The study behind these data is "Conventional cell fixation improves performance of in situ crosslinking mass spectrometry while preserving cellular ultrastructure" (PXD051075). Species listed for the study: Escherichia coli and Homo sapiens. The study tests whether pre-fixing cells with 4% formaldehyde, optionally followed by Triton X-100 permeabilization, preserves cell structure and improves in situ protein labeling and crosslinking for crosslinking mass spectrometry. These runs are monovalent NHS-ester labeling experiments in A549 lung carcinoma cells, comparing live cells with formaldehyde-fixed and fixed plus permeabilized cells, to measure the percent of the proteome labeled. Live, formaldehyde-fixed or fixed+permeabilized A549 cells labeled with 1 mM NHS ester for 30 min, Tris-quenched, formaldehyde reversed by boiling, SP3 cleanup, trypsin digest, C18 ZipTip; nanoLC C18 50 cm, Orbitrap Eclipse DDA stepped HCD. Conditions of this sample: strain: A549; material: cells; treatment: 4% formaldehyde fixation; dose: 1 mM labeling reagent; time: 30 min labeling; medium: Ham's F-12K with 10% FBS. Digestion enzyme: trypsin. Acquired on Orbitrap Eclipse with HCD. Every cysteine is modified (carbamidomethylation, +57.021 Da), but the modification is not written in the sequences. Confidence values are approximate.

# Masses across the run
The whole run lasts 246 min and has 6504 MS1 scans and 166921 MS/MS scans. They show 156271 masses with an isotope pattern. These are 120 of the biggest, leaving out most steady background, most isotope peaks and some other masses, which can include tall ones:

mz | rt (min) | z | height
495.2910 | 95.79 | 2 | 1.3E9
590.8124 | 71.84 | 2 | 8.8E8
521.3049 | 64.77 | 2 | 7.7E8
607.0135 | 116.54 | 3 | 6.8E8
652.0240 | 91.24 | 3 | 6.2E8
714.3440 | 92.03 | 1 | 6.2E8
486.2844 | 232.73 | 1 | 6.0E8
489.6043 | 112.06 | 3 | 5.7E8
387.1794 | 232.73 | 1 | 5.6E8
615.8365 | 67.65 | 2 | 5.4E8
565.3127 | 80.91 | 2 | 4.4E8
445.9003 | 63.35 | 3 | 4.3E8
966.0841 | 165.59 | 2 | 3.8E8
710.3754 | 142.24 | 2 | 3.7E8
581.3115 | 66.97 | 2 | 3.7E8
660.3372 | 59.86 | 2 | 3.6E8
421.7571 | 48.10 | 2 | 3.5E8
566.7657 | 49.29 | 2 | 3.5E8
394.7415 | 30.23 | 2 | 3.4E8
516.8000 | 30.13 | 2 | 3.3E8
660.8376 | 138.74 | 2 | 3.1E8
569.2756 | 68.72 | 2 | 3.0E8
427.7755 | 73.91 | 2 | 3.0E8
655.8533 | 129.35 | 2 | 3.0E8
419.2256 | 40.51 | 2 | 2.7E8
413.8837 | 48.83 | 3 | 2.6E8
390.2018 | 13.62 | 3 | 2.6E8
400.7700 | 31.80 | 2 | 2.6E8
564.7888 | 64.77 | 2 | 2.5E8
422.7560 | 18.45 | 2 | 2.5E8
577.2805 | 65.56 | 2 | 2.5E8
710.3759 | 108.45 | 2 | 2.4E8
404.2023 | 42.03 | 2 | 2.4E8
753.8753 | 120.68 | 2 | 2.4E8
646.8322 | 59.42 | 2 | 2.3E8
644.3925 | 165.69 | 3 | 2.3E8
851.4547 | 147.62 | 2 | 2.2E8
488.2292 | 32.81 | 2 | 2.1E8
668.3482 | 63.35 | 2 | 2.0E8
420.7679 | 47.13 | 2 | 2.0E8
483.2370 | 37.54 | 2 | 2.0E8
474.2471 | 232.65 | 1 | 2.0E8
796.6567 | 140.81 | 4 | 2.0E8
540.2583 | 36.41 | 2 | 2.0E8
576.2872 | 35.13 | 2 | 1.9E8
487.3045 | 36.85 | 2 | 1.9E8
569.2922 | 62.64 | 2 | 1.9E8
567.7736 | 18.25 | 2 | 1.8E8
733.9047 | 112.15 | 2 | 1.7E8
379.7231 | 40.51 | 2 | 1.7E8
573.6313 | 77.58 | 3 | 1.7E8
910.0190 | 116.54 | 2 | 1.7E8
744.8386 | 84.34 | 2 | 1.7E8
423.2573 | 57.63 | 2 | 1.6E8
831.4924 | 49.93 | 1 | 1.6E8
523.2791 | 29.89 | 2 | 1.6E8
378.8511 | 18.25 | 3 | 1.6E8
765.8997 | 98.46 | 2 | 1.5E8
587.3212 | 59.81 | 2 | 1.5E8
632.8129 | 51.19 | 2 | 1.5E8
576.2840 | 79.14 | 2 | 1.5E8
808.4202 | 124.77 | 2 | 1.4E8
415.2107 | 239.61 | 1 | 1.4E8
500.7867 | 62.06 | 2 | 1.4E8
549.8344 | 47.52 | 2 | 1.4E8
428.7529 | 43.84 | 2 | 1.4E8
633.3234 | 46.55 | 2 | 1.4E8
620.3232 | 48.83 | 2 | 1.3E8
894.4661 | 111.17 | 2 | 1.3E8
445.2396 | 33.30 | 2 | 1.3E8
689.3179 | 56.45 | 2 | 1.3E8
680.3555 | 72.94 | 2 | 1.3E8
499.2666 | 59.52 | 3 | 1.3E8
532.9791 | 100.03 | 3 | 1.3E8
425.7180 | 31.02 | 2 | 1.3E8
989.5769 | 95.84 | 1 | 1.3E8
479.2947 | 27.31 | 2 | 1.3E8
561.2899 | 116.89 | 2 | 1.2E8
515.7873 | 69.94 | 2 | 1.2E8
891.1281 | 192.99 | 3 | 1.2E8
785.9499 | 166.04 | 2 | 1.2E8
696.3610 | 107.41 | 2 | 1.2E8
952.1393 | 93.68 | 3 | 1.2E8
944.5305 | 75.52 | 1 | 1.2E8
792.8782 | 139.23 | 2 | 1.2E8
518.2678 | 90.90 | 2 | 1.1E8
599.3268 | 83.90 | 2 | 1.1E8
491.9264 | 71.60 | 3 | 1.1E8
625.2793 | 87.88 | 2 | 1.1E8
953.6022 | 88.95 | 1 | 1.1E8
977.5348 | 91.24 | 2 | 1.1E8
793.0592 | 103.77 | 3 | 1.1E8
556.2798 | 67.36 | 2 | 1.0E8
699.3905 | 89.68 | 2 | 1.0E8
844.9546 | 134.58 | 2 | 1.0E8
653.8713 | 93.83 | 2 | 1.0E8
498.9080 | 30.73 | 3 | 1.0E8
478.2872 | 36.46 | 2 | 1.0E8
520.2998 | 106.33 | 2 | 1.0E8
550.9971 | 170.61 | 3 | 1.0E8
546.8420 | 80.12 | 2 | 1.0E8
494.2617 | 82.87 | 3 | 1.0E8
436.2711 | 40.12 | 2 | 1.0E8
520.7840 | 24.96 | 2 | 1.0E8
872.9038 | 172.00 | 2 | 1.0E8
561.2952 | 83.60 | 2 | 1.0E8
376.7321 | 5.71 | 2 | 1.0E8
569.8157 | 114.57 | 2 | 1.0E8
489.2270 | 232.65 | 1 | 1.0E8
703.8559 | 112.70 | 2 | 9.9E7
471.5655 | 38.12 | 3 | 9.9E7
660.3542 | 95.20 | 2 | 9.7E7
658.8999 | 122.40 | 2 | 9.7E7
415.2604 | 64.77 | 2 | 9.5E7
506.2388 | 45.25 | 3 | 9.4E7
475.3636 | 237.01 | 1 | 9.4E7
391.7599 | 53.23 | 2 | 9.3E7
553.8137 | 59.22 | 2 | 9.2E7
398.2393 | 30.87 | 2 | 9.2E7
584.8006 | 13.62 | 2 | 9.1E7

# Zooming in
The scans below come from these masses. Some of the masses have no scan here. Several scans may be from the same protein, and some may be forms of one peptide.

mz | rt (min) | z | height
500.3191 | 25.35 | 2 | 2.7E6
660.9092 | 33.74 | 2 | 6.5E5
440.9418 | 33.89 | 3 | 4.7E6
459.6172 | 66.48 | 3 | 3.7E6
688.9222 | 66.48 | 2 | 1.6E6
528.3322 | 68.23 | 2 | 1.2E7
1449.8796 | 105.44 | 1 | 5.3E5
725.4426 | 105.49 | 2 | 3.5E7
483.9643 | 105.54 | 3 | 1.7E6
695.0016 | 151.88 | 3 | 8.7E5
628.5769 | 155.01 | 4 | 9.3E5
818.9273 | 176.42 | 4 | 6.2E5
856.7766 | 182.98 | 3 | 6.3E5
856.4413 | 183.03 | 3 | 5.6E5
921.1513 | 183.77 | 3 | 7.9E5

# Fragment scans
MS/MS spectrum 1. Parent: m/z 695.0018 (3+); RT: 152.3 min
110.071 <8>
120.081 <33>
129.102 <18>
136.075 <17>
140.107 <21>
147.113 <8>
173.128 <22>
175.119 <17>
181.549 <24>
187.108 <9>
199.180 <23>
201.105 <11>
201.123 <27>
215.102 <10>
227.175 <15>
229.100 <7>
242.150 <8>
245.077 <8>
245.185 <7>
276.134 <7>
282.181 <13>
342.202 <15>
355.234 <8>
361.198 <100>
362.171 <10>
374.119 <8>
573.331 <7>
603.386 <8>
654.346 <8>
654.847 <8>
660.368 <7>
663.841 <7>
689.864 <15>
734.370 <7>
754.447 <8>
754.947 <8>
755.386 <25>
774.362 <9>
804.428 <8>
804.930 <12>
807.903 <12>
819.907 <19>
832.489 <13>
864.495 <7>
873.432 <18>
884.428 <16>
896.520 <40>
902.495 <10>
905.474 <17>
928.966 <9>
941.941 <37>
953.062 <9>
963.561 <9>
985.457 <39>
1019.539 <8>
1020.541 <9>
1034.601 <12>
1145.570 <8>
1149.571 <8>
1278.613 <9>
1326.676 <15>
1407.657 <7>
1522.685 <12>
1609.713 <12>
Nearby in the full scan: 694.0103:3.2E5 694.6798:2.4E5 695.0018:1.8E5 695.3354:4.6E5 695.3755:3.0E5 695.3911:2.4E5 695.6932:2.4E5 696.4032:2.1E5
Best hit: LSDEEMATILSFNRN(deam)WR (prob. 0.95)
Protein: Aldo-keto reductase family 1 member B10 (AKR1B10, O60218) (or a close relative)
Annotation:
110.071 <8> [unknown]
120.081 <33> [imm F]
129.102 <18> [unknown]
136.075 <17> [unknown]
140.107 <21> [unknown]
147.113 <8> [unknown]
173.128 <22> [a(2)]
175.119 <17> [y(1)]
181.549 <24> [unknown]
187.108 <9> [unknown]
199.180 <23> [unknown]
201.105 <11> [unknown]
201.123 <27> [b(2)]
215.102 <10> [unknown]
227.175 <15> [unknown]
229.100 <7> [unknown]
242.150 <8> [unknown]
245.077 <8> [unknown]
245.185 <7> [unknown]
276.134 <7> [unknown]
282.181 <13> [unknown]
342.202 <15> [unknown]
355.234 <8> [unknown]
361.198 <100> [y(2)]
362.171 <10> [unknown]
374.119 <8> [DEE internal]
573.331 <7> [unknown]
603.386 <8> [unknown]
654.346 <8> [y(10)++]
654.847 <8> [y(10)++ iso1]
660.368 <7> [unknown]
663.841 <7> [unknown]
689.864 <15> [y(11)++]
734.370 <7> [unknown]
754.447 <8> [unknown]
754.947 <8> [unknown]
755.386 <25> [y(12)++]
774.362 <9> [unknown]
804.428 <8> [unknown]
804.930 <12> [unknown]
807.903 <12> [unknown]
819.907 <19> [y(13)++]
832.489 <13> [unknown]
864.495 <7> [unknown]
873.432 <18> [unknown]
884.428 <16> [y(14)++]
896.520 <40> [unknown]
902.495 <10> [unknown]
905.474 <17> [unknown]
928.966 <9> [unknown]
941.941 <37> [y(15)++]
953.062 <9> [unknown]
963.561 <9> [unknown]
985.457 <39> [y(16)++]
1019.539 <8> [unknown]
1020.541 <9> [unknown]
1034.601 <12> [unknown]
1145.570 <8> [unknown]
1149.571 <8> [unknown]
1278.613 <9> [unknown]
1326.676 <15> [unknown]
1407.657 <7> [unknown]
1522.685 <12> [unknown]
1609.713 <12> [unknown]

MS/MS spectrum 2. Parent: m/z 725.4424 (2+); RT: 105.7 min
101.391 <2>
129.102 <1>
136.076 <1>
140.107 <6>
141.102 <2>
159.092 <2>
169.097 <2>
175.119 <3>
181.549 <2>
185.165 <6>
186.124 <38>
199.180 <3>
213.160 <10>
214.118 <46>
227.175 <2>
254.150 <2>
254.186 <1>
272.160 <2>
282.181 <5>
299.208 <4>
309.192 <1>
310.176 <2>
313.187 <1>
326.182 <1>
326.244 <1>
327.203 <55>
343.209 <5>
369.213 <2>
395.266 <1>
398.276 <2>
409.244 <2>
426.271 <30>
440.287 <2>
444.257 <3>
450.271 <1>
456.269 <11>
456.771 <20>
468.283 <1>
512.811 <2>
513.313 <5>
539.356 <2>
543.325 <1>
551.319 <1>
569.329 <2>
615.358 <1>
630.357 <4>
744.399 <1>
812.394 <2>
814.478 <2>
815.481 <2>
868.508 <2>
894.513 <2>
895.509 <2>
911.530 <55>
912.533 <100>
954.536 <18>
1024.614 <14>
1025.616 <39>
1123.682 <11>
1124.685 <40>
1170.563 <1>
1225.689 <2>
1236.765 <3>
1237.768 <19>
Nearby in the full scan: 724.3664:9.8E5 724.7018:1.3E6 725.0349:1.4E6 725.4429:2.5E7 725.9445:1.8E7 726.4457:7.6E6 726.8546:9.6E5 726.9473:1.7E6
Best hit: NVIVIPK(prop)SVTPAR (prob. 0.90)
Protein: Aldo-keto reductase family 1 member B10 (AKR1B10, O60218)
Annotation:
101.391 <2> [unknown]
129.102 <1> [unknown]
136.076 <1> [unknown]
140.107 <6> [unknown]
141.102 <2> [PA-CO internal]
159.092 <2> [unknown]
169.097 <2> [PA internal]
175.119 <3> [y(1)]
181.549 <2> [unknown]
185.165 <6> [VI-CO internal]
186.124 <38> [a(2)]
199.180 <3> [unknown]
213.160 <10> [VI internal]
214.118 <46> [b(2)]
227.175 <2> [unknown]
254.150 <2> [K(prop)S-H2O internal]
254.186 <1> [PK(prop)-CO internal]
272.160 <2> [K(prop)S internal]
282.181 <5> [PK(prop) internal]
299.208 <4> [a(3)]
309.192 <1> [b(3)-H2O]
310.176 <2> [b(3)-NH3]
313.187 <1> [unknown]
326.182 <1> [y(3)-NH3]
326.244 <1> [IVI internal]
327.203 <55> [b(3)]
343.209 <5> [y(3)]
369.213 <2> [PK(prop)S internal]
395.266 <1> [IPK(prop) internal]
398.276 <2> [a(4)]
409.244 <2> [b(4)-NH3]
426.271 <30> [b(4)]
440.287 <2> [unknown]
444.257 <3> [y(4)]
450.271 <1> [unknown]
456.269 <11> [y(8)++]
456.771 <20> [unknown]
468.283 <1> [PK(prop)SV internal]
512.811 <2> [y(9)++]
513.313 <5> [unknown]
539.356 <2> [b(5)]
543.325 <1> [y(5)]
551.319 <1> [unknown]
569.329 <2> [PK(prop)SVT internal]
615.358 <1> [unknown]
630.357 <4> [y(6)]
744.399 <1> [unknown]
812.394 <2> [unknown]
814.478 <2> [y(7)]
815.481 <2> [unknown]
868.508 <2> [unknown]
894.513 <2> [unknown]
895.509 <2> [unknown]
911.530 <55> [y(8)]
912.533 <100> [unknown]
954.536 <18> [unknown]
1024.614 <14> [y(9)]
1025.616 <39> [unknown]
1123.682 <11> [y(10)]
1124.685 <40> [unknown]
1170.563 <1> [unknown]
1225.689 <2> [unknown]
1236.765 <3> [y(11)]
1237.768 <19> [unknown]

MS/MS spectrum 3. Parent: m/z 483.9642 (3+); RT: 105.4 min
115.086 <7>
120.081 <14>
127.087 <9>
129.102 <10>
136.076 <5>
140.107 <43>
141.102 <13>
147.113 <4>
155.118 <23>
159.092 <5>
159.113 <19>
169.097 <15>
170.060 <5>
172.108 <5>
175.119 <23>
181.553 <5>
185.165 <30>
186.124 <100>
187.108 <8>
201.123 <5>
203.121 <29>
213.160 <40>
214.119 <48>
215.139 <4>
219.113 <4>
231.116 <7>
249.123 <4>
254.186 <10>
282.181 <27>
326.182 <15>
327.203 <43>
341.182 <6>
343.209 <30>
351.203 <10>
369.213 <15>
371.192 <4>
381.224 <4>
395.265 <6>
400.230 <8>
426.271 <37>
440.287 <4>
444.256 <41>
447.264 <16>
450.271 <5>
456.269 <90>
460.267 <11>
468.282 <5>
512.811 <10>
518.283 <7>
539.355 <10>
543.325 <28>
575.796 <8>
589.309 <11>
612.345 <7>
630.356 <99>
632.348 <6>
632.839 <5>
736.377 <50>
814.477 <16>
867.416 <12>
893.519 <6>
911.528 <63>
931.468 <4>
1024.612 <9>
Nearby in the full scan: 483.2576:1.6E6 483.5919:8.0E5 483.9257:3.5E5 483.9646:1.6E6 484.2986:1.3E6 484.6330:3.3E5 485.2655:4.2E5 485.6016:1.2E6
Same neutral mass as scan 2, at another charge and at about the same time. Shared peaks include that scan's y(4), y(5), y(6), y(7), y(8), y(8)++, y(9) and y(9)++.
Best hit: NVIVIPK(prop)SVTPAR (prob. 0.90)
Protein: Aldo-keto reductase family 1 member B10 (AKR1B10, O60218)
Annotation:
115.086 <7> [unknown]
120.081 <14> [unknown]
127.087 <9> [unknown]
129.102 <10> [unknown]
136.076 <5> [unknown]
140.107 <43> [unknown]
141.102 <13> [PA-CO internal]
147.113 <4> [unknown]
155.118 <23> [unknown]
159.092 <5> [unknown]
159.113 <19> [SV-CO internal]
169.097 <15> [PA internal]
170.060 <5> [unknown]
172.108 <5> [y(3)++]
175.119 <23> [y(1)]
181.553 <5> [unknown]
185.165 <30> [VI-CO internal]
186.124 <100> [a(2)]
187.108 <8> [SV internal]
201.123 <5> [VT internal]
203.121 <29> [unknown]
213.160 <40> [VI internal]
214.119 <48> [b(2)]
215.139 <4> [unknown]
219.113 <4> [unknown]
231.116 <7> [unknown]
249.123 <4> [unknown]
254.186 <10> [PK(prop)-CO internal]
282.181 <27> [PK(prop) internal]
326.182 <15> [y(3)-NH3]
327.203 <43> [b(3)]
341.182 <6> [unknown]
343.209 <30> [y(3)]
351.203 <10> [PK(prop)S-H2O internal]
369.213 <15> [PK(prop)S internal]
371.192 <4> [unknown]
381.224 <4> [unknown]
395.265 <6> [IPK(prop) internal]
400.230 <8> [unknown]
426.271 <37> [b(4)]
440.287 <4> [unknown]
444.256 <41> [y(4)]
447.264 <16> [y(8)-H2O++]
450.271 <5> [unknown]
456.269 <90> [y(8)++]
460.267 <11> [unknown]
468.282 <5> [PK(prop)SV internal]
512.811 <10> [y(9)++]
518.283 <7> [unknown]
539.355 <10> [b(5)]
543.325 <28> [y(5)]
575.796 <8> [unknown]
589.309 <11> [unknown]
612.345 <7> [y(6)-H2O]
630.356 <99> [y(6)]
632.348 <6> [unknown]
632.839 <5> [unknown]
736.377 <50> [unknown]
814.477 <16> [y(7)]
867.416 <12> [unknown]
893.519 <6> [y(8)-H2O]
911.528 <63> [y(8)]
931.468 <4> [unknown]
1024.612 <9> [y(9)]

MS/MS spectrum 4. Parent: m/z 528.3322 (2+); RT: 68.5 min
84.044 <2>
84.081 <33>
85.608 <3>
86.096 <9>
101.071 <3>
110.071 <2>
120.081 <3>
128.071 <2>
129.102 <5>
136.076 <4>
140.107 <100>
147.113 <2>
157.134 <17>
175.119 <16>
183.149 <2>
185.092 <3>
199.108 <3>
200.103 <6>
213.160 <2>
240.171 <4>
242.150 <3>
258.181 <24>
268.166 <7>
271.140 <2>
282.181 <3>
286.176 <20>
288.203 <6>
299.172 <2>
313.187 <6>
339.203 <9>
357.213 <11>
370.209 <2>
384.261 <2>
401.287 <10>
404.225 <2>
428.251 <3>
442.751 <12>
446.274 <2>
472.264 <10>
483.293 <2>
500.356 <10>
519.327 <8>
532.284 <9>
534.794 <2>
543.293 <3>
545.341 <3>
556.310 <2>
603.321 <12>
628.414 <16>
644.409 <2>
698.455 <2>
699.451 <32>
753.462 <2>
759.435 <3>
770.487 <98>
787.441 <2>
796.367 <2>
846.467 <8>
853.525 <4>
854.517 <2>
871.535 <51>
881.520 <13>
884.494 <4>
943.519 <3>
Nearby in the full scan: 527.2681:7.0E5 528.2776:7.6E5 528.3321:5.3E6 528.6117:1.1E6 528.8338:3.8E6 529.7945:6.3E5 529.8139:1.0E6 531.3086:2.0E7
Best hit: K(prop)TAAQVLIR (prob. 0.85)
Protein: Aldo-keto reductase family 1 member B10 (AKR1B10, O60218)
Annotation:
84.044 <2> [imm Q-NH3]
84.081 <33> [unknown]
85.608 <3> [unknown]
86.096 <9> [imm L/I]
101.071 <3> [imm Q]
110.071 <2> [unknown]
120.081 <3> [unknown]
128.071 <2> [unknown]
129.102 <5> [unknown]
136.076 <4> [unknown]
140.107 <100> [unknown]
147.113 <2> [unknown]
157.134 <17> [a(1)]
175.119 <16> [y(1)]
183.149 <2> [unknown]
185.092 <3> [unknown]
199.108 <3> [unknown]
200.103 <6> [AQ internal]
213.160 <2> [VL internal]
240.171 <4> [unknown]
242.150 <3> [unknown]
258.181 <24> [a(2)]
268.166 <7> [b(2)-H2O]
271.140 <2> [AAQ internal]
282.181 <3> [unknown]
286.176 <20> [b(2)]
288.203 <6> [y(2)]
299.172 <2> [AQV internal]
313.187 <6> [unknown]
339.203 <9> [b(3)-H2O]
357.213 <11> [b(3)]
370.209 <2> [AAQV internal]
384.261 <2> [y(3)-NH3]
401.287 <10> [y(3)]
404.225 <2> [unknown]
428.251 <3> [b(4)]
442.751 <12> [unknown]
446.274 <2> [unknown]
472.264 <10> [unknown]
483.293 <2> [unknown]
500.356 <10> [y(4)]
519.327 <8> [p-H2O++]
532.284 <9> [unknown]
534.794 <2> [unknown]
543.293 <3> [unknown]
545.341 <3> [unknown]
556.310 <2> [b(5)]
603.321 <12> [unknown]
628.414 <16> [y(5)]
644.409 <2> [unknown]
698.455 <2> [unknown]
699.451 <32> [y(6)]
753.462 <2> [y(7)-NH3]
759.435 <3> [unknown]
770.487 <98> [y(7)]
787.441 <2> [unknown]
796.367 <2> [unknown]
846.467 <8> [unknown]
853.525 <4> [y(8)-H2O]
854.517 <2> [y(8)-NH3]
871.535 <51> [y(8)]
881.520 <13> [unknown]
884.494 <4> [unknown]
943.519 <3> [unknown]

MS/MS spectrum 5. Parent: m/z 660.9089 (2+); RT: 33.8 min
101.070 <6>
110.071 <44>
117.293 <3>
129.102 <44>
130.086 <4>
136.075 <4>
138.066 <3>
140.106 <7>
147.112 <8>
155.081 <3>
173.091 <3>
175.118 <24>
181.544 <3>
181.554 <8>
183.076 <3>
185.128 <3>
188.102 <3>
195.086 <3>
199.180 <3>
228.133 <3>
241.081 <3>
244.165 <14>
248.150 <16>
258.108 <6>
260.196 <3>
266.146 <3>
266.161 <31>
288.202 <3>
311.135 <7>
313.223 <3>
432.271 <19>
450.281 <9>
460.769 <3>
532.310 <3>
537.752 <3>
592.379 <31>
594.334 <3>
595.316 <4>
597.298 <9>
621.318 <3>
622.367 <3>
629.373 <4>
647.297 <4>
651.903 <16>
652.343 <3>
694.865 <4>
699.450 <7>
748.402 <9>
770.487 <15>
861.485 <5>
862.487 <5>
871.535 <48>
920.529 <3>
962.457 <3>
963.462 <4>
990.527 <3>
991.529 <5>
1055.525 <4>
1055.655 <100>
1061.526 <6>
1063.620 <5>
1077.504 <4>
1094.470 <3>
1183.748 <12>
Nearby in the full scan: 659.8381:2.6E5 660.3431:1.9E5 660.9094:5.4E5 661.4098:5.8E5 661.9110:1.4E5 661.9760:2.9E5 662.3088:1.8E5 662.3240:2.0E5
Relative to scan 4, this peptide measures about 265.15 Da heavier. The peaks in common include scan 4's y(1), y(2), y(6), y(7) and y(8). Shifted by that mass: that scan's b(3) to 622.367 (b(5) here).
Best hit: HKK(prop)TAAQVLIR (prob. 0.90)
Protein: Aldo-keto reductase family 1 member B10 (AKR1B10, O60218)
Annotation:
101.070 <6> [imm Q]
110.071 <44> [imm H]
117.293 <3> [unknown]
129.102 <44> [unknown]
130.086 <4> [unknown]
136.075 <4> [unknown]
138.066 <3> [unknown]
140.106 <7> [unknown]
147.112 <8> [unknown]
155.081 <3> [TA-H2O internal]
173.091 <3> [TA internal]
175.118 <24> [y(1)]
181.544 <3> [unknown]
181.554 <8> [unknown]
183.076 <3> [unknown]
185.128 <3> [unknown]
188.102 <3> [unknown]
195.086 <3> [unknown]
199.180 <3> [unknown]
228.133 <3> [QV internal]
241.081 <3> [unknown]
244.165 <14> [unknown]
248.150 <16> [b(2)-H2O]
258.108 <6> [unknown]
260.196 <3> [unknown]
266.146 <3> [unknown]
266.161 <31> [b(2)]
288.202 <3> [y(2)]
311.135 <7> [unknown]
313.223 <3> [KK(prop) internal]
432.271 <19> [b(3)-H2O]
450.281 <9> [b(3)]
460.769 <3> [b(8)++]
532.310 <3> [unknown]
537.752 <3> [unknown]
592.379 <31> [y(10)++]
594.334 <3> [unknown]
595.316 <4> [unknown]
597.298 <9> [unknown]
621.318 <3> [unknown]
622.367 <3> [b(5)]
629.373 <4> [unknown]
647.297 <4> [unknown]
651.903 <16> [p-H2O++]
652.343 <3> [unknown]
694.865 <4> [unknown]
699.450 <7> [y(6)]
748.402 <9> [unknown]
770.487 <15> [y(7)]
861.485 <5> [unknown]
862.487 <5> [unknown]
871.535 <48> [y(8)]
920.529 <3> [b(8)]
962.457 <3> [unknown]
963.462 <4> [unknown]
990.527 <3> [unknown]
991.529 <5> [unknown]
1055.525 <4> [unknown]
1055.655 <100> [y(9)]
1061.526 <6> [unknown]
1063.620 <5> [unknown]
1077.504 <4> [unknown]
1094.470 <3> [unknown]
1183.748 <12> [y(10)]

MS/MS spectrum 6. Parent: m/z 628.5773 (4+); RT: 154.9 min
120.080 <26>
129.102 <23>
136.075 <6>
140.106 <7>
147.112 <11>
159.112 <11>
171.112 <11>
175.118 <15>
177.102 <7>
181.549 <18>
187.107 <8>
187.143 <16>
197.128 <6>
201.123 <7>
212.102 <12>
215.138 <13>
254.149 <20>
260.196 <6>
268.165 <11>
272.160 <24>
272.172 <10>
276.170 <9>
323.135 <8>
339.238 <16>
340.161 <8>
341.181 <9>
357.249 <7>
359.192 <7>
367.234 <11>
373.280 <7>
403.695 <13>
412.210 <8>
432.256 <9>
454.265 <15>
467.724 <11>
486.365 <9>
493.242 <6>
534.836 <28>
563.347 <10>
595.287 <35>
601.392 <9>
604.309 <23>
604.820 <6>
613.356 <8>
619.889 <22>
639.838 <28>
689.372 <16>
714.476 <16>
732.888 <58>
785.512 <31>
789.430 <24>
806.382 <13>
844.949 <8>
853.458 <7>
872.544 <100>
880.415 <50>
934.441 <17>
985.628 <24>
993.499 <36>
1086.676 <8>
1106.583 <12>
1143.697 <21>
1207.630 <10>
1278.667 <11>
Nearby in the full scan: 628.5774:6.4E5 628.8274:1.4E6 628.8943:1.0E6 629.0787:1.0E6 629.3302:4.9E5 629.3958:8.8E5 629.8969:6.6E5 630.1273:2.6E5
Best hit: FKGFDPNQLSVATLLFEGDREK (prob. 0.99)
Protein: Alkyldihydroxyacetonephosphate synthase, peroxisomal (AGPS, O00116)
Annotation:
120.080 <26> [imm F]
129.102 <23> [y(1)-H2O]
136.075 <6> [unknown]
140.106 <7> [unknown]
147.112 <11> [y(1)]
159.112 <11> [SV-CO internal]
171.112 <11> [unknown]
175.118 <15> [unknown]
177.102 <7> [unknown]
181.549 <18> [unknown]
187.107 <8> [SV internal]
187.143 <16> [TL-CO internal]
197.128 <6> [TL-H2O internal]
201.123 <7> [LS internal]
212.102 <12> [PN internal]
215.138 <13> [TL internal]
254.149 <20> [unknown]
260.196 <6> [unknown]
268.165 <11> [unknown]
272.160 <24> [unknown]
272.172 <10> [unknown]
276.170 <9> [b(2)]
323.135 <8> [unknown]
339.238 <16> [unknown]
340.161 <8> [PNQ internal]
341.181 <9> [unknown]
357.249 <7> [unknown]
359.192 <7> [SVAT internal]
367.234 <11> [unknown]
373.280 <7> [unknown]
403.695 <13> [b(7)++]
412.210 <8> [unknown]
432.256 <9> [y(3)]
454.265 <15> [unknown]
467.724 <11> [b(8)++]
486.365 <9> [unknown]
493.242 <6> [unknown]
534.836 <28> [unknown]
563.347 <10> [unknown]
595.287 <35> [b(5)]
601.392 <9> [unknown]
604.309 <23> [y(5)]
604.820 <6> [unknown]
613.356 <8> [unknown]
619.889 <22> [unknown]
639.838 <28> [y(11)++]
689.372 <16> [y(12)++]
714.476 <16> [unknown]
732.888 <58> [y(13)++]
785.512 <31> [unknown]
789.430 <24> [y(14)++]
806.382 <13> [b(7)]
844.949 <8> [y(15)-NH3++]
853.458 <7> [y(15)++]
872.544 <100> [unknown]
880.415 <50> [y(7)]
934.441 <17> [b(8)]
985.628 <24> [unknown]
993.499 <36> [y(8)]
1086.676 <8> [unknown]
1106.583 <12> [y(9)]
1143.697 <21> [unknown]
1207.630 <10> [y(10)]
1278.667 <11> [y(11)]
Another precursor seems to contribute: LGTLSALDILIK (2+), giving 171.112 b(2); 260.196 y(2); 272.160 b(3); 373.280 y(3); 486.365 y(4); 601.392 y(5); 714.476 y(6); 785.512 y(7); 872.544 y(8); 985.628 y(9); 1086.676 y(10); 1143.697 y(11)

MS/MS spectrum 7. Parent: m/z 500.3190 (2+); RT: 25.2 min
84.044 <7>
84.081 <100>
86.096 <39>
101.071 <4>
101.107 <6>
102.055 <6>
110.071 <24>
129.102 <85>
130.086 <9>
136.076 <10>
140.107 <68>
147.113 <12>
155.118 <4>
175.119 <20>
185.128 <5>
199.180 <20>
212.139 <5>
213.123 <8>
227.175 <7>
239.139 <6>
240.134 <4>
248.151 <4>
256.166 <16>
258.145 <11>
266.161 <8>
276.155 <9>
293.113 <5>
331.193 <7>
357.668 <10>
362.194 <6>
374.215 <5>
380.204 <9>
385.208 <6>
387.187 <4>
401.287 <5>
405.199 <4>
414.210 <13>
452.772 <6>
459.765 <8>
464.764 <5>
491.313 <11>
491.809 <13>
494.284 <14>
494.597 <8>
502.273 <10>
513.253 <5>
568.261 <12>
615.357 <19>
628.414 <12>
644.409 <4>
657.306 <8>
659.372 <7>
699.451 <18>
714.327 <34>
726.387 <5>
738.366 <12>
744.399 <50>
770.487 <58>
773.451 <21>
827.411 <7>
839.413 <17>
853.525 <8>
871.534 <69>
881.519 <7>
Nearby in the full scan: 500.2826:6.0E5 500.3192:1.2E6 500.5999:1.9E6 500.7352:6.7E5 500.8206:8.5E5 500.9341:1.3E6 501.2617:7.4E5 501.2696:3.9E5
Relative to scan 4, this peptide measures about 56.03 Da lighter. The peaks in common include scan 4's y(1), y(3), y(5), y(6), y(7) and y(8).
Best hit: KTAAQVLIR (prob. 0.99)
Protein: Aldo-keto reductase family 1 member B10 (AKR1B10, O60218)
Annotation:
84.044 <7> [imm Q-NH3]
84.081 <100> [imm K-NH3]
86.096 <39> [imm L/I]
101.071 <4> [imm Q]
101.107 <6> [a(1)]
102.055 <6> [unknown]
110.071 <24> [unknown]
129.102 <85> [unknown]
130.086 <9> [unknown]
136.076 <10> [unknown]
140.107 <68> [unknown]
147.113 <12> [unknown]
155.118 <4> [unknown]
175.119 <20> [y(1)]
185.128 <5> [unknown]
199.180 <20> [unknown]
212.139 <5> [b(2)-H2O]
213.123 <8> [b(2)-NH3]
227.175 <7> [unknown]
239.139 <6> [unknown]
240.134 <4> [unknown]
248.151 <4> [unknown]
256.166 <16> [unknown]
258.145 <11> [unknown]
266.161 <8> [unknown]
276.155 <9> [unknown]
293.113 <5> [unknown]
331.193 <7> [unknown]
357.668 <10> [unknown]
362.194 <6> [unknown]
374.215 <5> [unknown]
380.204 <9> [unknown]
385.208 <6> [unknown]
387.187 <4> [unknown]
401.287 <5> [y(3)]
405.199 <4> [unknown]
414.210 <13> [unknown]
452.772 <6> [unknown]
459.765 <8> [unknown]
464.764 <5> [unknown]
491.313 <11> [p-H2O++]
491.809 <13> [p-NH3++]
494.284 <14> [unknown]
494.597 <8> [unknown]
502.273 <10> [unknown]
513.253 <5> [unknown]
568.261 <12> [unknown]
615.357 <19> [unknown]
628.414 <12> [y(5)]
644.409 <4> [unknown]
657.306 <8> [unknown]
659.372 <7> [unknown]
699.451 <18> [y(6)]
714.327 <34> [unknown]
726.387 <5> [unknown]
738.366 <12> [unknown]
744.399 <50> [unknown]
770.487 <58> [y(7)]
773.451 <21> [unknown]
827.411 <7> [unknown]
839.413 <17> [unknown]
853.525 <8> [y(8)-H2O]
871.534 <69> [y(8)]
881.519 <7> [unknown]

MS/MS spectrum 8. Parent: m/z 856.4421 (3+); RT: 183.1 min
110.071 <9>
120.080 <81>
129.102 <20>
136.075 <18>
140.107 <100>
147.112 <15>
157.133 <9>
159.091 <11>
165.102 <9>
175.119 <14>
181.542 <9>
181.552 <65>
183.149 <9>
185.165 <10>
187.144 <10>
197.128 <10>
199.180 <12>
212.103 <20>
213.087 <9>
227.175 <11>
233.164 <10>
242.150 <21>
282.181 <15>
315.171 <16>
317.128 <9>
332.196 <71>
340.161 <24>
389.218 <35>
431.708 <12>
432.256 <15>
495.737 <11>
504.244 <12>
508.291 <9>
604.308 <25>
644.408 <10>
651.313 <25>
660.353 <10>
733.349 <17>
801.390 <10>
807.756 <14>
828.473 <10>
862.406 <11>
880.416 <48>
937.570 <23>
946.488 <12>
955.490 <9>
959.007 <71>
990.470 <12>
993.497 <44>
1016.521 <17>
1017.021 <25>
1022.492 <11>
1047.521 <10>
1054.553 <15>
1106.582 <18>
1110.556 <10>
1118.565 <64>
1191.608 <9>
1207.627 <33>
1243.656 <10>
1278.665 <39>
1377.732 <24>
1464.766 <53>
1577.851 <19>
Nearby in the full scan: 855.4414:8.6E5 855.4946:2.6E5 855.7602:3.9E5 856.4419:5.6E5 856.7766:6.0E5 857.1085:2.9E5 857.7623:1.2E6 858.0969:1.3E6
Relative to scan 6, the neutral mass is about 56.02 Da heavier. The peaks in common include that scan's y(1), y(3), y(5), y(7), y(8), y(9), y(10) and y(11). Moved by the same mass, divided by the ion's charge: scan 6's b(2) to 332.196, b(5) to 651.313, b(7) to 862.406, b(7)++ to 431.708, b(8) to 990.470.
Best hit: FK(prop)GFDPNQLSVATLLFEGDREK (prob. 0.85)
Protein: Alkyldihydroxyacetonephosphate synthase, peroxisomal (AGPS, O00116)
Annotation:
110.071 <9> [unknown]
120.080 <81> [imm F]
129.102 <20> [y(1)-H2O]
136.075 <18> [unknown]
140.107 <100> [unknown]
147.112 <15> [y(1)]
157.133 <9> [unknown]
159.091 <11> [unknown]
165.102 <9> [unknown]
175.119 <14> [unknown]
181.542 <9> [unknown]
181.552 <65> [unknown]
183.149 <9> [unknown]
185.165 <10> [unknown]
187.144 <10> [unknown]
197.128 <10> [unknown]
199.180 <12> [LL-CO internal]
212.103 <20> [PN internal]
213.087 <9> [DP internal]
227.175 <11> [LL internal]
233.164 <10> [unknown]
242.150 <21> [K(prop)G internal]
282.181 <15> [unknown]
315.171 <16> [b(2)-NH3]
317.128 <9> [unknown]
332.196 <71> [b(2)]
340.161 <24> [PNQ internal]
389.218 <35> [b(3)]
431.708 <12> [b(7)++]
432.256 <15> [y(3)]
495.737 <11> [b(8)++]
504.244 <12> [K(prop)GFD internal]
508.291 <9> [unknown]
604.308 <25> [y(5)]
644.408 <10> [unknown]
651.313 <25> [b(5)]
660.353 <10> [unknown]
733.349 <17> [y(6)]
801.390 <10> [unknown]
807.756 <14> [unknown]
828.473 <10> [unknown]
862.406 <11> [b(7)]
880.416 <48> [y(7)]
937.570 <23> [unknown]
946.488 <12> [unknown]
955.490 <9> [unknown]
959.007 <71> [y(17)++]
990.470 <12> [b(8)]
993.497 <44> [y(8)]
1016.521 <17> [y(18)++]
1017.021 <25> [y(18)++ iso1]
1022.492 <11> [unknown]
1047.521 <10> [unknown]
1054.553 <15> [unknown]
1106.582 <18> [y(9)]
1110.556 <10> [unknown]
1118.565 <64> [y(20)++]
1191.608 <9> [unknown]
1207.627 <33> [y(10)]
1243.656 <10> [unknown]
1278.665 <39> [y(11)]
1377.732 <24> [y(12)]
1464.766 <53> [y(13)]
1577.851 <19> [y(14)]

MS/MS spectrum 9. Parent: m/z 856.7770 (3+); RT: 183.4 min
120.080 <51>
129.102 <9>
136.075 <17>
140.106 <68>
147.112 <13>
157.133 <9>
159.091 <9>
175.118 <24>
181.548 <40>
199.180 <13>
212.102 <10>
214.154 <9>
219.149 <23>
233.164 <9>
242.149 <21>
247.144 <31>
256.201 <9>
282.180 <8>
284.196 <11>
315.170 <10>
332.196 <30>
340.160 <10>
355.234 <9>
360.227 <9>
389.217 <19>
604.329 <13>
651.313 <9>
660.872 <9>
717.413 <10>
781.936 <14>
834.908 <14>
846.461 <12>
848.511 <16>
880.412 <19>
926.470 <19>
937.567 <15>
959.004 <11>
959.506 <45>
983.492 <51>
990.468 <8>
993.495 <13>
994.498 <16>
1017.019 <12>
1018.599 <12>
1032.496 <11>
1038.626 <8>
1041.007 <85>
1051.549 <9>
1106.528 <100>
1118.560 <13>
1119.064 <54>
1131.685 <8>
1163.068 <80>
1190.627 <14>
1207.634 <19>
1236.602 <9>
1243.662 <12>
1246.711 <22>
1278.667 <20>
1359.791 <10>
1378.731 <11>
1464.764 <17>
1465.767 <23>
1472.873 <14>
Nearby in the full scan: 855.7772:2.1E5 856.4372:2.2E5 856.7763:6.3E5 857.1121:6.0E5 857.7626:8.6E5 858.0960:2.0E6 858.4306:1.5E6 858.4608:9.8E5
Best hit: FK(prop)GFDPNQLSVATLLFEGDREK picked at isotope +1 (prob. 0.40)
Protein: Alkyldihydroxyacetonephosphate synthase, peroxisomal (AGPS, O00116), if the peptide is right
Annotation:
120.080 <51> [imm F]
129.102 <9> [y(1)-H2O]
136.075 <17> [unknown]
140.106 <68> [unknown]
147.112 <13> [y(1)]
157.133 <9> [unknown]
159.091 <9> [unknown]
175.118 <24> [unknown]
181.548 <40> [unknown]
199.180 <13> [unknown]
212.102 <10> [unknown]
214.154 <9> [unknown]
219.149 <23> [unknown]
233.164 <9> [unknown]
242.149 <21> [unknown]
247.144 <31> [unknown]
256.201 <9> [unknown]
282.180 <8> [unknown]
284.196 <11> [unknown]
315.170 <10> [b(2)-NH3]
332.196 <30> [b(2)]
340.160 <10> [PNQ internal]
355.234 <9> [unknown]
360.227 <9> [unknown]
389.217 <19> [b(3)]
604.329 <13> [unknown]
651.313 <9> [b(5)]
660.872 <9> [unknown]
717.413 <10> [unknown]
781.936 <14> [unknown]
834.908 <14> [unknown]
846.461 <12> [unknown]
848.511 <16> [unknown]
880.412 <19> [y(7)]
926.470 <19> [unknown]
937.567 <15> [unknown]
959.004 <11> [y(17)++]
959.506 <45> [y(17)++ iso1]
983.492 <51> [unknown]
990.468 <8> [b(8)]
993.495 <13> [y(8)]
994.498 <16> [y(8) iso1]
1017.019 <12> [unknown]
1018.599 <12> [unknown]
1032.496 <11> [unknown]
1038.626 <8> [unknown]
1041.007 <85> [unknown]
1051.549 <9> [unknown]
1106.528 <100> [unknown]
1118.560 <13> [y(20)++]
1119.064 <54> [y(20)++ iso1]
1131.685 <8> [unknown]
1163.068 <80> [unknown]
1190.627 <14> [unknown]
1207.634 <19> [y(10)]
1236.602 <9> [unknown]
1243.662 <12> [unknown]
1246.711 <22> [unknown]
1278.667 <20> [y(11)]
1359.791 <10> [unknown]
1378.731 <11> [unknown]
1464.764 <17> [y(13)]
1465.767 <23> [y(13) iso1]
1472.873 <14> [unknown]

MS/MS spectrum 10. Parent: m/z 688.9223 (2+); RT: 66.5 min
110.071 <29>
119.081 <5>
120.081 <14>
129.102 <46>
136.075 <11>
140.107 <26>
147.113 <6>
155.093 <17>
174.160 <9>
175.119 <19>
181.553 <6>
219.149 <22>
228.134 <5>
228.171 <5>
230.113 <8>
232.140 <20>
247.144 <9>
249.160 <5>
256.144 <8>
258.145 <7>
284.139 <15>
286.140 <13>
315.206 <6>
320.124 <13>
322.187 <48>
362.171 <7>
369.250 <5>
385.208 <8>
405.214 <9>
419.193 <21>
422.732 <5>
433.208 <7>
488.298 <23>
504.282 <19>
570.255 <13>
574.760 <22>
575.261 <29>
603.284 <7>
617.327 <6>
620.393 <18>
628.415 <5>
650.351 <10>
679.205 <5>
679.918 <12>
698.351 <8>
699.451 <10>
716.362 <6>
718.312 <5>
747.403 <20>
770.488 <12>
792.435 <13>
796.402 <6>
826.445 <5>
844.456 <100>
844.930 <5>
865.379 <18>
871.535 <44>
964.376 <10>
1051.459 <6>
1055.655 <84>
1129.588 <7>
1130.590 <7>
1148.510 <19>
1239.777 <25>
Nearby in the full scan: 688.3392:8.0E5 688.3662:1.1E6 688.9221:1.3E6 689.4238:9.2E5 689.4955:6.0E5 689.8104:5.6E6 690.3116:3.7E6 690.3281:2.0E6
Compared with scan 5, the neutral mass is about 56.03 Da heavier. Recurring here: scan 5's y(1), y(6), y(7), y(8) and y(9). Moved by the same mass, divided by the ion's charge: that scan's b(2) to 322.187, y(10) to 1239.777, y(10)++ to 620.393.
Best hit: HK(prop)K(prop)TAAQVLIR (prob. 0.90)
Protein: Aldo-keto reductase family 1 member B10 (AKR1B10, O60218)
Annotation:
110.071 <29> [imm H]
119.081 <5> [unknown]
120.081 <14> [unknown]
129.102 <46> [unknown]
136.075 <11> [unknown]
140.107 <26> [unknown]
147.113 <6> [unknown]
155.093 <17> [unknown]
174.160 <9> [unknown]
175.119 <19> [y(1)]
181.553 <6> [unknown]
219.149 <22> [unknown]
228.134 <5> [unknown]
228.171 <5> [unknown]
230.113 <8> [unknown]
232.140 <20> [unknown]
247.144 <9> [unknown]
249.160 <5> [unknown]
256.144 <8> [unknown]
258.145 <7> [unknown]
284.139 <15> [unknown]
286.140 <13> [unknown]
315.206 <6> [unknown]
320.124 <13> [unknown]
322.187 <48> [b(2)]
362.171 <7> [unknown]
369.250 <5> [unknown]
385.208 <8> [unknown]
405.214 <9> [unknown]
419.193 <21> [unknown]
422.732 <5> [unknown]
433.208 <7> [unknown]
488.298 <23> [b(3)-H2O]
504.282 <19> [unknown]
570.255 <13> [unknown]
574.760 <22> [unknown]
575.261 <29> [unknown]
603.284 <7> [unknown]
617.327 <6> [unknown]
620.393 <18> [y(10)++]
628.415 <5> [y(5)]
650.351 <10> [unknown]
679.205 <5> [unknown]
679.918 <12> [p-H2O++]
698.351 <8> [unknown]
699.451 <10> [y(6)]
716.362 <6> [unknown]
718.312 <5> [unknown]
747.403 <20> [unknown]
770.488 <12> [y(7)]
792.435 <13> [unknown]
796.402 <6> [unknown]
826.445 <5> [unknown]
844.456 <100> [unknown]
844.930 <5> [unknown]
865.379 <18> [unknown]
871.535 <44> [y(8)]
964.376 <10> [unknown]
1051.459 <6> [unknown]
1055.655 <84> [y(9)]
1129.588 <7> [unknown]
1130.590 <7> [unknown]
1148.510 <19> [unknown]
1239.777 <25> [y(10)]

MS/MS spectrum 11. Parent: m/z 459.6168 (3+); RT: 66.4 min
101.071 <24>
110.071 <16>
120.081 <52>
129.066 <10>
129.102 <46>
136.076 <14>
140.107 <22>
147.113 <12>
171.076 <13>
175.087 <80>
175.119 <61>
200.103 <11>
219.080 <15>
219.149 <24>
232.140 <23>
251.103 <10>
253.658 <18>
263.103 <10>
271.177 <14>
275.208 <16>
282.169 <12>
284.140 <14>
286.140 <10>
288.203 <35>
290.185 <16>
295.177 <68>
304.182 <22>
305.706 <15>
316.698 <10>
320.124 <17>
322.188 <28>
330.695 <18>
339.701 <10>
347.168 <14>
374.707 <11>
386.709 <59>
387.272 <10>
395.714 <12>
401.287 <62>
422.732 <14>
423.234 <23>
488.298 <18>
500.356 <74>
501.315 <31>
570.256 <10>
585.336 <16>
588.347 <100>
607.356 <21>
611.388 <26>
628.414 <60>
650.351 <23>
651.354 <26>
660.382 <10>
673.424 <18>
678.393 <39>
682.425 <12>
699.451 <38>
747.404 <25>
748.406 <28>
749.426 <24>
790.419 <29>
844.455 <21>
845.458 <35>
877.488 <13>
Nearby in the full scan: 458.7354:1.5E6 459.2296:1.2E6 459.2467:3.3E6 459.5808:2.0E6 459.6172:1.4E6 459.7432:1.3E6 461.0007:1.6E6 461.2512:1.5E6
Same neutral mass as scan 10, at another charge and at about the same time. The peaks in common include scan 10's b(2), y(1), y(5) and y(6).
Best hit: HK(prop)K(prop)TAAQVLIR (prob. 0.90)
Protein: Aldo-keto reductase family 1 member B10 (AKR1B10, O60218)
Annotation:
101.071 <24> [imm Q]
110.071 <16> [imm H]
120.081 <52> [unknown]
129.066 <10> [unknown]
129.102 <46> [unknown]
136.076 <14> [unknown]
140.107 <22> [unknown]
147.113 <12> [unknown]
171.076 <13> [unknown]
175.087 <80> [unknown]
175.119 <61> [y(1)]
200.103 <11> [AQ internal]
219.080 <15> [unknown]
219.149 <24> [unknown]
232.140 <23> [unknown]
251.103 <10> [unknown]
253.658 <18> [b(3)++]
263.103 <10> [unknown]
271.177 <14> [y(2)-NH3]
275.208 <16> [unknown]
282.169 <12> [unknown]
284.140 <14> [unknown]
286.140 <10> [unknown]
288.203 <35> [y(2)]
290.185 <16> [unknown]
295.177 <68> [b(4)-H2O++]
304.182 <22> [b(4)++]
305.706 <15> [unknown]
316.698 <10> [unknown]
320.124 <17> [unknown]
322.188 <28> [b(2)]
330.695 <18> [b(5)-H2O++]
339.701 <10> [b(5)++]
347.168 <14> [unknown]
374.707 <11> [unknown]
386.709 <59> [unknown]
387.272 <10> [unknown]
395.714 <12> [unknown]
401.287 <62> [y(3)]
422.732 <14> [unknown]
423.234 <23> [unknown]
488.298 <18> [b(3)-H2O]
500.356 <74> [y(4)]
501.315 <31> [unknown]
570.256 <10> [unknown]
585.336 <16> [unknown]
588.347 <100> [unknown]
607.356 <21> [b(4)]
611.388 <26> [y(5)-NH3]
628.414 <60> [y(5)]
650.351 <23> [unknown]
651.354 <26> [unknown]
660.382 <10> [b(5)-H2O]
673.424 <18> [unknown]
678.393 <39> [b(5)]
682.425 <12> [y(6)-NH3]
699.451 <38> [y(6)]
747.404 <25> [unknown]
748.406 <28> [unknown]
749.426 <24> [b(6)]
790.419 <29> [unknown]
844.455 <21> [unknown]
845.458 <35> [unknown]
877.488 <13> [b(7)]

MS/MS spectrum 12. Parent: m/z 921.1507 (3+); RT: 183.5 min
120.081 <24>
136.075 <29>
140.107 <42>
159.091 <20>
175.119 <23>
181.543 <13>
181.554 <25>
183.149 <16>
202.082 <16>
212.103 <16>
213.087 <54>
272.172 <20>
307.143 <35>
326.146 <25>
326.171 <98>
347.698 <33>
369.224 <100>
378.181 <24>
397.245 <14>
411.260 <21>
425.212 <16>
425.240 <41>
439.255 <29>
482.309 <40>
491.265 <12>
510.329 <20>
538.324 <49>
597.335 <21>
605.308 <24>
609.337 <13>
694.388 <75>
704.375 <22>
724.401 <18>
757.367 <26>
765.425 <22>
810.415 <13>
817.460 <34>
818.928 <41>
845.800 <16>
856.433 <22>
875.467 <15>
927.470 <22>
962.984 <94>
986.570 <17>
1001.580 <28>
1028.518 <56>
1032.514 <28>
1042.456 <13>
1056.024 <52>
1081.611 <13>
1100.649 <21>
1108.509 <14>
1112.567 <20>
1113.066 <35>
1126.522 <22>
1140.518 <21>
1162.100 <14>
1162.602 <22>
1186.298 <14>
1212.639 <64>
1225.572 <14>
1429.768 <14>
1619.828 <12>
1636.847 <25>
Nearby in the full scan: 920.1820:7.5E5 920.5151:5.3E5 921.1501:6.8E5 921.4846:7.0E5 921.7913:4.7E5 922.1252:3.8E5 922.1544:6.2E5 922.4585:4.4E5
Best hit: IPDIVLWPTCHDDVVK(prop)IVNLACK (prob. 0.90)
Protein: Alkyldihydroxyacetonephosphate synthase, peroxisomal (AGPS, O00116)
Annotation:
120.081 <24> [unknown]
136.075 <29> [unknown]
140.107 <42> [unknown]
159.091 <20> [imm W]
175.119 <23> [unknown]
181.543 <13> [unknown]
181.554 <25> [unknown]
183.149 <16> [a(2)]
202.082 <16> [unknown]
212.103 <16> [unknown]
213.087 <54> [unknown]
272.172 <20> [unknown]
307.143 <35> [y(2)]
326.146 <25> [unknown]
326.171 <98> [b(3)]
347.698 <33> [unknown]
369.224 <100> [unknown]
378.181 <24> [y(3)]
397.245 <14> [unknown]
411.260 <21> [a(4)]
425.212 <16> [unknown]
425.240 <41> [PDIV internal]
439.255 <29> [b(4)]
482.309 <40> [unknown]
491.265 <12> [y(4)]
510.329 <20> [a(5)]
538.324 <49> [b(5)]
597.335 <21> [unknown]
605.308 <24> [y(5)]
609.337 <13> [unknown]
694.388 <75> [unknown]
704.375 <22> [y(6)]
724.401 <18> [PDIVLW internal]
757.367 <26> [unknown]
765.425 <22> [unknown]
810.415 <13> [unknown]
817.460 <34> [y(7)]
818.928 <41> [unknown]
845.800 <16> [unknown]
856.433 <22> [unknown]
875.467 <15> [unknown]
927.470 <22> [unknown]
962.984 <94> [y(16)++]
986.570 <17> [unknown]
1001.580 <28> [y(8)]
1028.518 <56> [unknown]
1032.514 <28> [unknown]
1042.456 <13> [unknown]
1056.024 <52> [y(17)++]
1081.611 <13> [unknown]
1100.649 <21> [y(9)]
1108.509 <14> [unknown]
1112.567 <20> [y(18)++]
1113.066 <35> [y(18)++ iso1]
1126.522 <22> [unknown]
1140.518 <21> [unknown]
1162.100 <14> [y(19)++]
1162.602 <22> [y(19)++ iso1]
1186.298 <14> [unknown]
1212.639 <64> [unknown]
1225.572 <14> [unknown]
1429.768 <14> [y(12)]
1619.828 <12> [unknown]
1636.847 <25> [unknown]

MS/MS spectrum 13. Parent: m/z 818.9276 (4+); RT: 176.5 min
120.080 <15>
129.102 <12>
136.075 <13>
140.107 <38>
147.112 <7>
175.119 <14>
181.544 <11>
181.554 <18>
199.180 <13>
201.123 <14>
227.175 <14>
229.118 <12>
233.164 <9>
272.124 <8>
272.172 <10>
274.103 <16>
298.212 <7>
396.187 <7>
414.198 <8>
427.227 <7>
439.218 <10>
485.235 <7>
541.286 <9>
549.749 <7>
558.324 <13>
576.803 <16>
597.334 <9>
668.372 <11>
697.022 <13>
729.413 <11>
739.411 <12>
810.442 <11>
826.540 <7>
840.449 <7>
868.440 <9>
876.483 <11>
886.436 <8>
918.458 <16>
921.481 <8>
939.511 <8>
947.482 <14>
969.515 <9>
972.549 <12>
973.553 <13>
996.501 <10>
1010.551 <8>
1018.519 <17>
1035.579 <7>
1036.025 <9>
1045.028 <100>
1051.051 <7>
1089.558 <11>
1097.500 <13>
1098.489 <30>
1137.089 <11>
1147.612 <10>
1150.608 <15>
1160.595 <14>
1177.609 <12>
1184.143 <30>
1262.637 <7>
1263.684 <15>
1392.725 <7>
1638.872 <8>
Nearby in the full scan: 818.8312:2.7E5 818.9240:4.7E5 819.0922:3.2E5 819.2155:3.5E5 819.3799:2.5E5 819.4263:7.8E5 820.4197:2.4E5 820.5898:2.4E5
Best hit: EVLDVAAGMIK(prop)PGVTTEEIDHAVHLACIAR picked at isotope +1 (prob. 0.40)
Protein: Methionine aminopeptidase 1 (METAP1, P53582), if the peptide is right
Annotation:
120.080 <15> [unknown]
129.102 <12> [unknown]
136.075 <13> [unknown]
140.107 <38> [unknown]
147.112 <7> [unknown]
175.119 <14> [y(1)]
181.544 <11> [unknown]
181.554 <18> [unknown]
199.180 <13> [unknown]
201.123 <14> [a(2)]
227.175 <14> [unknown]
229.118 <12> [b(2)]
233.164 <9> [unknown]
272.124 <8> [unknown]
272.172 <10> [unknown]
274.103 <16> [unknown]
298.212 <7> [unknown]
396.187 <7> [unknown]
414.198 <8> [unknown]
427.227 <7> [unknown]
439.218 <10> [b(4)-H2O]
485.235 <7> [unknown]
541.286 <9> [unknown]
549.749 <7> [unknown]
558.324 <13> [unknown]
576.803 <16> [unknown]
597.334 <9> [unknown]
668.372 <11> [unknown]
697.022 <13> [y(19)+++]
729.413 <11> [unknown]
739.411 <12> [unknown]
810.442 <11> [unknown]
826.540 <7> [unknown]
840.449 <7> [y(7)]
868.440 <9> [unknown]
876.483 <11> [unknown]
886.436 <8> [b(9)]
918.458 <16> [y(16)++]
921.481 <8> [unknown]
939.511 <8> [y(8)]
947.482 <14> [unknown]
969.515 <9> [unknown]
972.549 <12> [unknown]
973.553 <13> [unknown]
996.501 <10> [y(18)++]
1010.551 <8> [y(9)]
1018.519 <17> [unknown]
1035.579 <7> [unknown]
1036.025 <9> [y(19)-H2O++]
1045.028 <100> [y(19)++]
1051.051 <7> [unknown]
1089.558 <11> [unknown]
1097.500 <13> [unknown]
1098.489 <30> [unknown]
1137.089 <11> [y(20)++]
1147.612 <10> [y(10)]
1150.608 <15> [unknown]
1160.595 <14> [unknown]
1177.609 <12> [unknown]
1184.143 <30> [unknown]
1262.637 <7> [y(11)]
1263.684 <15> [unknown]
1392.725 <7> [unknown]
1638.872 <8> [b(16)]

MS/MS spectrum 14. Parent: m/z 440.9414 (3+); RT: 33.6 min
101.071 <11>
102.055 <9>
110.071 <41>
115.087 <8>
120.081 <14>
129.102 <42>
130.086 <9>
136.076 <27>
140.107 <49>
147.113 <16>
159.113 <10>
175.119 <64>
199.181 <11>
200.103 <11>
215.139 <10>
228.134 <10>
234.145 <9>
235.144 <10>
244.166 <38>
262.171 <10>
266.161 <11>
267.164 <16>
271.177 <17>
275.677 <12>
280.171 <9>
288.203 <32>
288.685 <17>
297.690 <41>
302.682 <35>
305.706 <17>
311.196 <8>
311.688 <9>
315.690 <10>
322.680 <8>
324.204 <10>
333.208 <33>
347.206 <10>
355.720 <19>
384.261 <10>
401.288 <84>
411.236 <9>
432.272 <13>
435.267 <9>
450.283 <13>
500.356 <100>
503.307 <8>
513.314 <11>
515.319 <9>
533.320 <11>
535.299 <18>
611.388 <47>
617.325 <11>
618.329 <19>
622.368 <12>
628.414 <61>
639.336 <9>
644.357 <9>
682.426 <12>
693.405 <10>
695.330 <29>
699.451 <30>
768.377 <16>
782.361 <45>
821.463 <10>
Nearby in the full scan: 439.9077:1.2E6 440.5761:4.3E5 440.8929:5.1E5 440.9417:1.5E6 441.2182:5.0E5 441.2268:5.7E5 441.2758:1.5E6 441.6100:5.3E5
The same neutral mass as scan 5, in a different charge state and at about the same time. The peaks in common include scan 5's b(2), b(3), b(5), y(1), y(2) and y(6).
Best hit: HKK(prop)TAAQVLIR (prob. 0.85)
Protein: Aldo-keto reductase family 1 member B10 (AKR1B10, O60218)
Annotation:
101.071 <11> [imm Q]
102.055 <9> [unknown]
110.071 <41> [imm H]
115.087 <8> [unknown]
120.081 <14> [unknown]
129.102 <42> [unknown]
130.086 <9> [unknown]
136.076 <27> [unknown]
140.107 <49> [unknown]
147.113 <16> [unknown]
159.113 <10> [unknown]
175.119 <64> [y(1)]
199.181 <11> [unknown]
200.103 <11> [AQ internal]
215.139 <10> [unknown]
228.134 <10> [QV internal]
234.145 <9> [unknown]
235.144 <10> [unknown]
244.166 <38> [unknown]
262.171 <10> [unknown]
266.161 <11> [b(2)]
267.164 <16> [b(4)-H2O++]
271.177 <17> [y(2)-NH3]
275.677 <12> [unknown]
280.171 <9> [unknown]
288.203 <32> [y(2)]
288.685 <17> [unknown]
297.690 <41> [unknown]
302.682 <35> [b(5)-H2O++]
305.706 <17> [unknown]
311.196 <8> [unknown]
311.688 <9> [b(5)++]
315.690 <10> [unknown]
322.680 <8> [unknown]
324.204 <10> [unknown]
333.208 <33> [unknown]
347.206 <10> [b(6)++]
355.720 <19> [unknown]
384.261 <10> [y(3)-NH3]
401.288 <84> [y(3)]
411.236 <9> [b(7)++]
432.272 <13> [b(3)-H2O]
435.267 <9> [p-NH3+++]
450.283 <13> [b(3)]
500.356 <100> [y(4)]
503.307 <8> [unknown]
513.314 <11> [unknown]
515.319 <9> [unknown]
533.320 <11> [b(4)-H2O]
535.299 <18> [unknown]
611.388 <47> [y(5)-NH3]
617.325 <11> [unknown]
618.329 <19> [unknown]
622.368 <12> [b(5)]
628.414 <61> [y(5)]
639.336 <9> [unknown]
644.357 <9> [unknown]
682.426 <12> [y(6)-NH3]
693.405 <10> [b(6)]
695.330 <29> [unknown]
699.451 <30> [y(6)]
768.377 <16> [unknown]
782.361 <45> [unknown]
821.463 <10> [b(7)]

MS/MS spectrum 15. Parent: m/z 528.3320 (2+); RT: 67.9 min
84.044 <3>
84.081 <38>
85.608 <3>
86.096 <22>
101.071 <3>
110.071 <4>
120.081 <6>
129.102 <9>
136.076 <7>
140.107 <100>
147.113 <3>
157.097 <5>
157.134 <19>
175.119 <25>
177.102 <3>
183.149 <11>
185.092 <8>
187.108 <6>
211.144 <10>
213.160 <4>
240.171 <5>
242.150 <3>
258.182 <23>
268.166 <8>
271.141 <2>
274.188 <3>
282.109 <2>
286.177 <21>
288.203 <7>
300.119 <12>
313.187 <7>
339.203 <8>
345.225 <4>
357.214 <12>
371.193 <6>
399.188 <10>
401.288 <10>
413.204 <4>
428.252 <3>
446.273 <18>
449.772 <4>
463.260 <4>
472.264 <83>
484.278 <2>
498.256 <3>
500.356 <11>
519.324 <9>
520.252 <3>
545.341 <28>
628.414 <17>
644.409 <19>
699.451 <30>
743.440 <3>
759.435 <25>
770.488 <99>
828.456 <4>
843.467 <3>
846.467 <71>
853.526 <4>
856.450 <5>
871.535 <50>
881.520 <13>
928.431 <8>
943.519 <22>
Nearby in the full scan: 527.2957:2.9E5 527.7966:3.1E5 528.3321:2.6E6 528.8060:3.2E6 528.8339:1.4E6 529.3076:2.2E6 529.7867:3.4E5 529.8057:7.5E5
The same precursor as scan 4. The peaks in common include that scan's y(1), y(2), y(3), y(4), y(5), y(6), y(7) and y(8).
Best hit: K(prop)TAAQVLIR (prob. 0.90)
Protein: Aldo-keto reductase family 1 member B10 (AKR1B10, O60218)
Annotation:
84.044 <3> [imm Q-NH3]
84.081 <38> [unknown]
85.608 <3> [unknown]
86.096 <22> [imm L/I]
101.071 <3> [imm Q]
110.071 <4> [unknown]
120.081 <6> [unknown]
129.102 <9> [unknown]
136.076 <7> [unknown]
140.107 <100> [unknown]
147.113 <3> [unknown]
157.097 <5> [unknown]
157.134 <19> [a(1)]
175.119 <25> [y(1)]
177.102 <3> [unknown]
183.149 <11> [unknown]
185.092 <8> [unknown]
187.108 <6> [unknown]
211.144 <10> [unknown]
213.160 <4> [unknown]
240.171 <5> [unknown]
242.150 <3> [unknown]
258.182 <23> [a(2)]
268.166 <8> [b(2)-H2O]
271.141 <2> [AAQ internal]
274.188 <3> [unknown]
282.109 <2> [unknown]
286.177 <21> [b(2)]
288.203 <7> [y(2)]
300.119 <12> [unknown]
313.187 <7> [unknown]
339.203 <8> [b(3)-H2O]
345.225 <4> [unknown]
357.214 <12> [b(3)]
371.193 <6> [unknown]
399.188 <10> [unknown]
401.288 <10> [y(3)]
413.204 <4> [unknown]
428.252 <3> [b(4)]
446.273 <18> [unknown]
449.772 <4> [unknown]
463.260 <4> [unknown]
472.264 <83> [unknown]
484.278 <2> [unknown]
498.256 <3> [unknown]
500.356 <11> [y(4)]
519.324 <9> [p-H2O++]
520.252 <3> [unknown]
545.341 <28> [unknown]
628.414 <17> [y(5)]
644.409 <19> [unknown]
699.451 <30> [y(6)]
743.440 <3> [unknown]
759.435 <25> [unknown]
770.488 <99> [y(7)]
828.456 <4> [unknown]
843.467 <3> [unknown]
846.467 <71> [unknown]
853.526 <4> [y(8)-H2O]
856.450 <5> [unknown]
871.535 <50> [y(8)]
881.520 <13> [unknown]
928.431 <8> [unknown]
943.519 <22> [unknown]

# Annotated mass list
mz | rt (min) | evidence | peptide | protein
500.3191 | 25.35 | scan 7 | KTAAQVLIR | AKR1B10
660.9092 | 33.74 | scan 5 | HKK(prop)TAAQVLIR | AKR1B10
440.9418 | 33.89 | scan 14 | HKK(prop)TAAQVLIR | AKR1B10
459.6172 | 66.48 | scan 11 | HK(prop)K(prop)TAAQVLIR | AKR1B10
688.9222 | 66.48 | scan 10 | HK(prop)K(prop)TAAQVLIR | AKR1B10
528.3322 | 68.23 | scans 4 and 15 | K(prop)TAAQVLIR | AKR1B10
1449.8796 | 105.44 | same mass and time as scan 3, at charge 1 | NVIVIPK(prop)SVTPAR | AKR1B10
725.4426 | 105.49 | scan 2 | NVIVIPK(prop)SVTPAR | AKR1B10
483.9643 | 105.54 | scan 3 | NVIVIPK(prop)SVTPAR | AKR1B10
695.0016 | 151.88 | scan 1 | LSDEEMATILSFNRN(deam)WR | AKR1B10 (or a close relative)
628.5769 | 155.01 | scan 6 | FKGFDPNQLSVATLLFEGDREK | AGPS
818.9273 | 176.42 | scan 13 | EVLDVAAGMIK(prop)PGVTTEEIDHAVHLACIAR picked at isotope +1 (only a guess) | METAP1, if the peptide is right
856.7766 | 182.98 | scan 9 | FK(prop)GFDPNQLSVATLLFEGDREK picked at isotope +1 (only a guess) | AGPS, if the peptide is right
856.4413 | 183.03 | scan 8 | FK(prop)GFDPNQLSVATLLFEGDREK | AGPS
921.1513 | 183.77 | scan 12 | IPDIVLWPTCHDDVVK(prop)IVNLACK | AGPS

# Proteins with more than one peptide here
- Scans 1, 2, 3, 4, 5, 7, 10, 11, 14 and 15: 4 peptides of Aldo-keto reductase family 1 member B10 (AKR1B10, O60218). These scans cover residues 241-251, 257-269 and 281-297 of its 316 residues. 1 of the peptides could also come from a close relative.
- Scans 6, 8 and 12: 2 peptides of Alkyldihydroxyacetonephosphate synthase, peroxisomal (AGPS, O00116). These scans cover residues 205-227 and 455-476 of its 658 residues. Scan 9 may belong here too.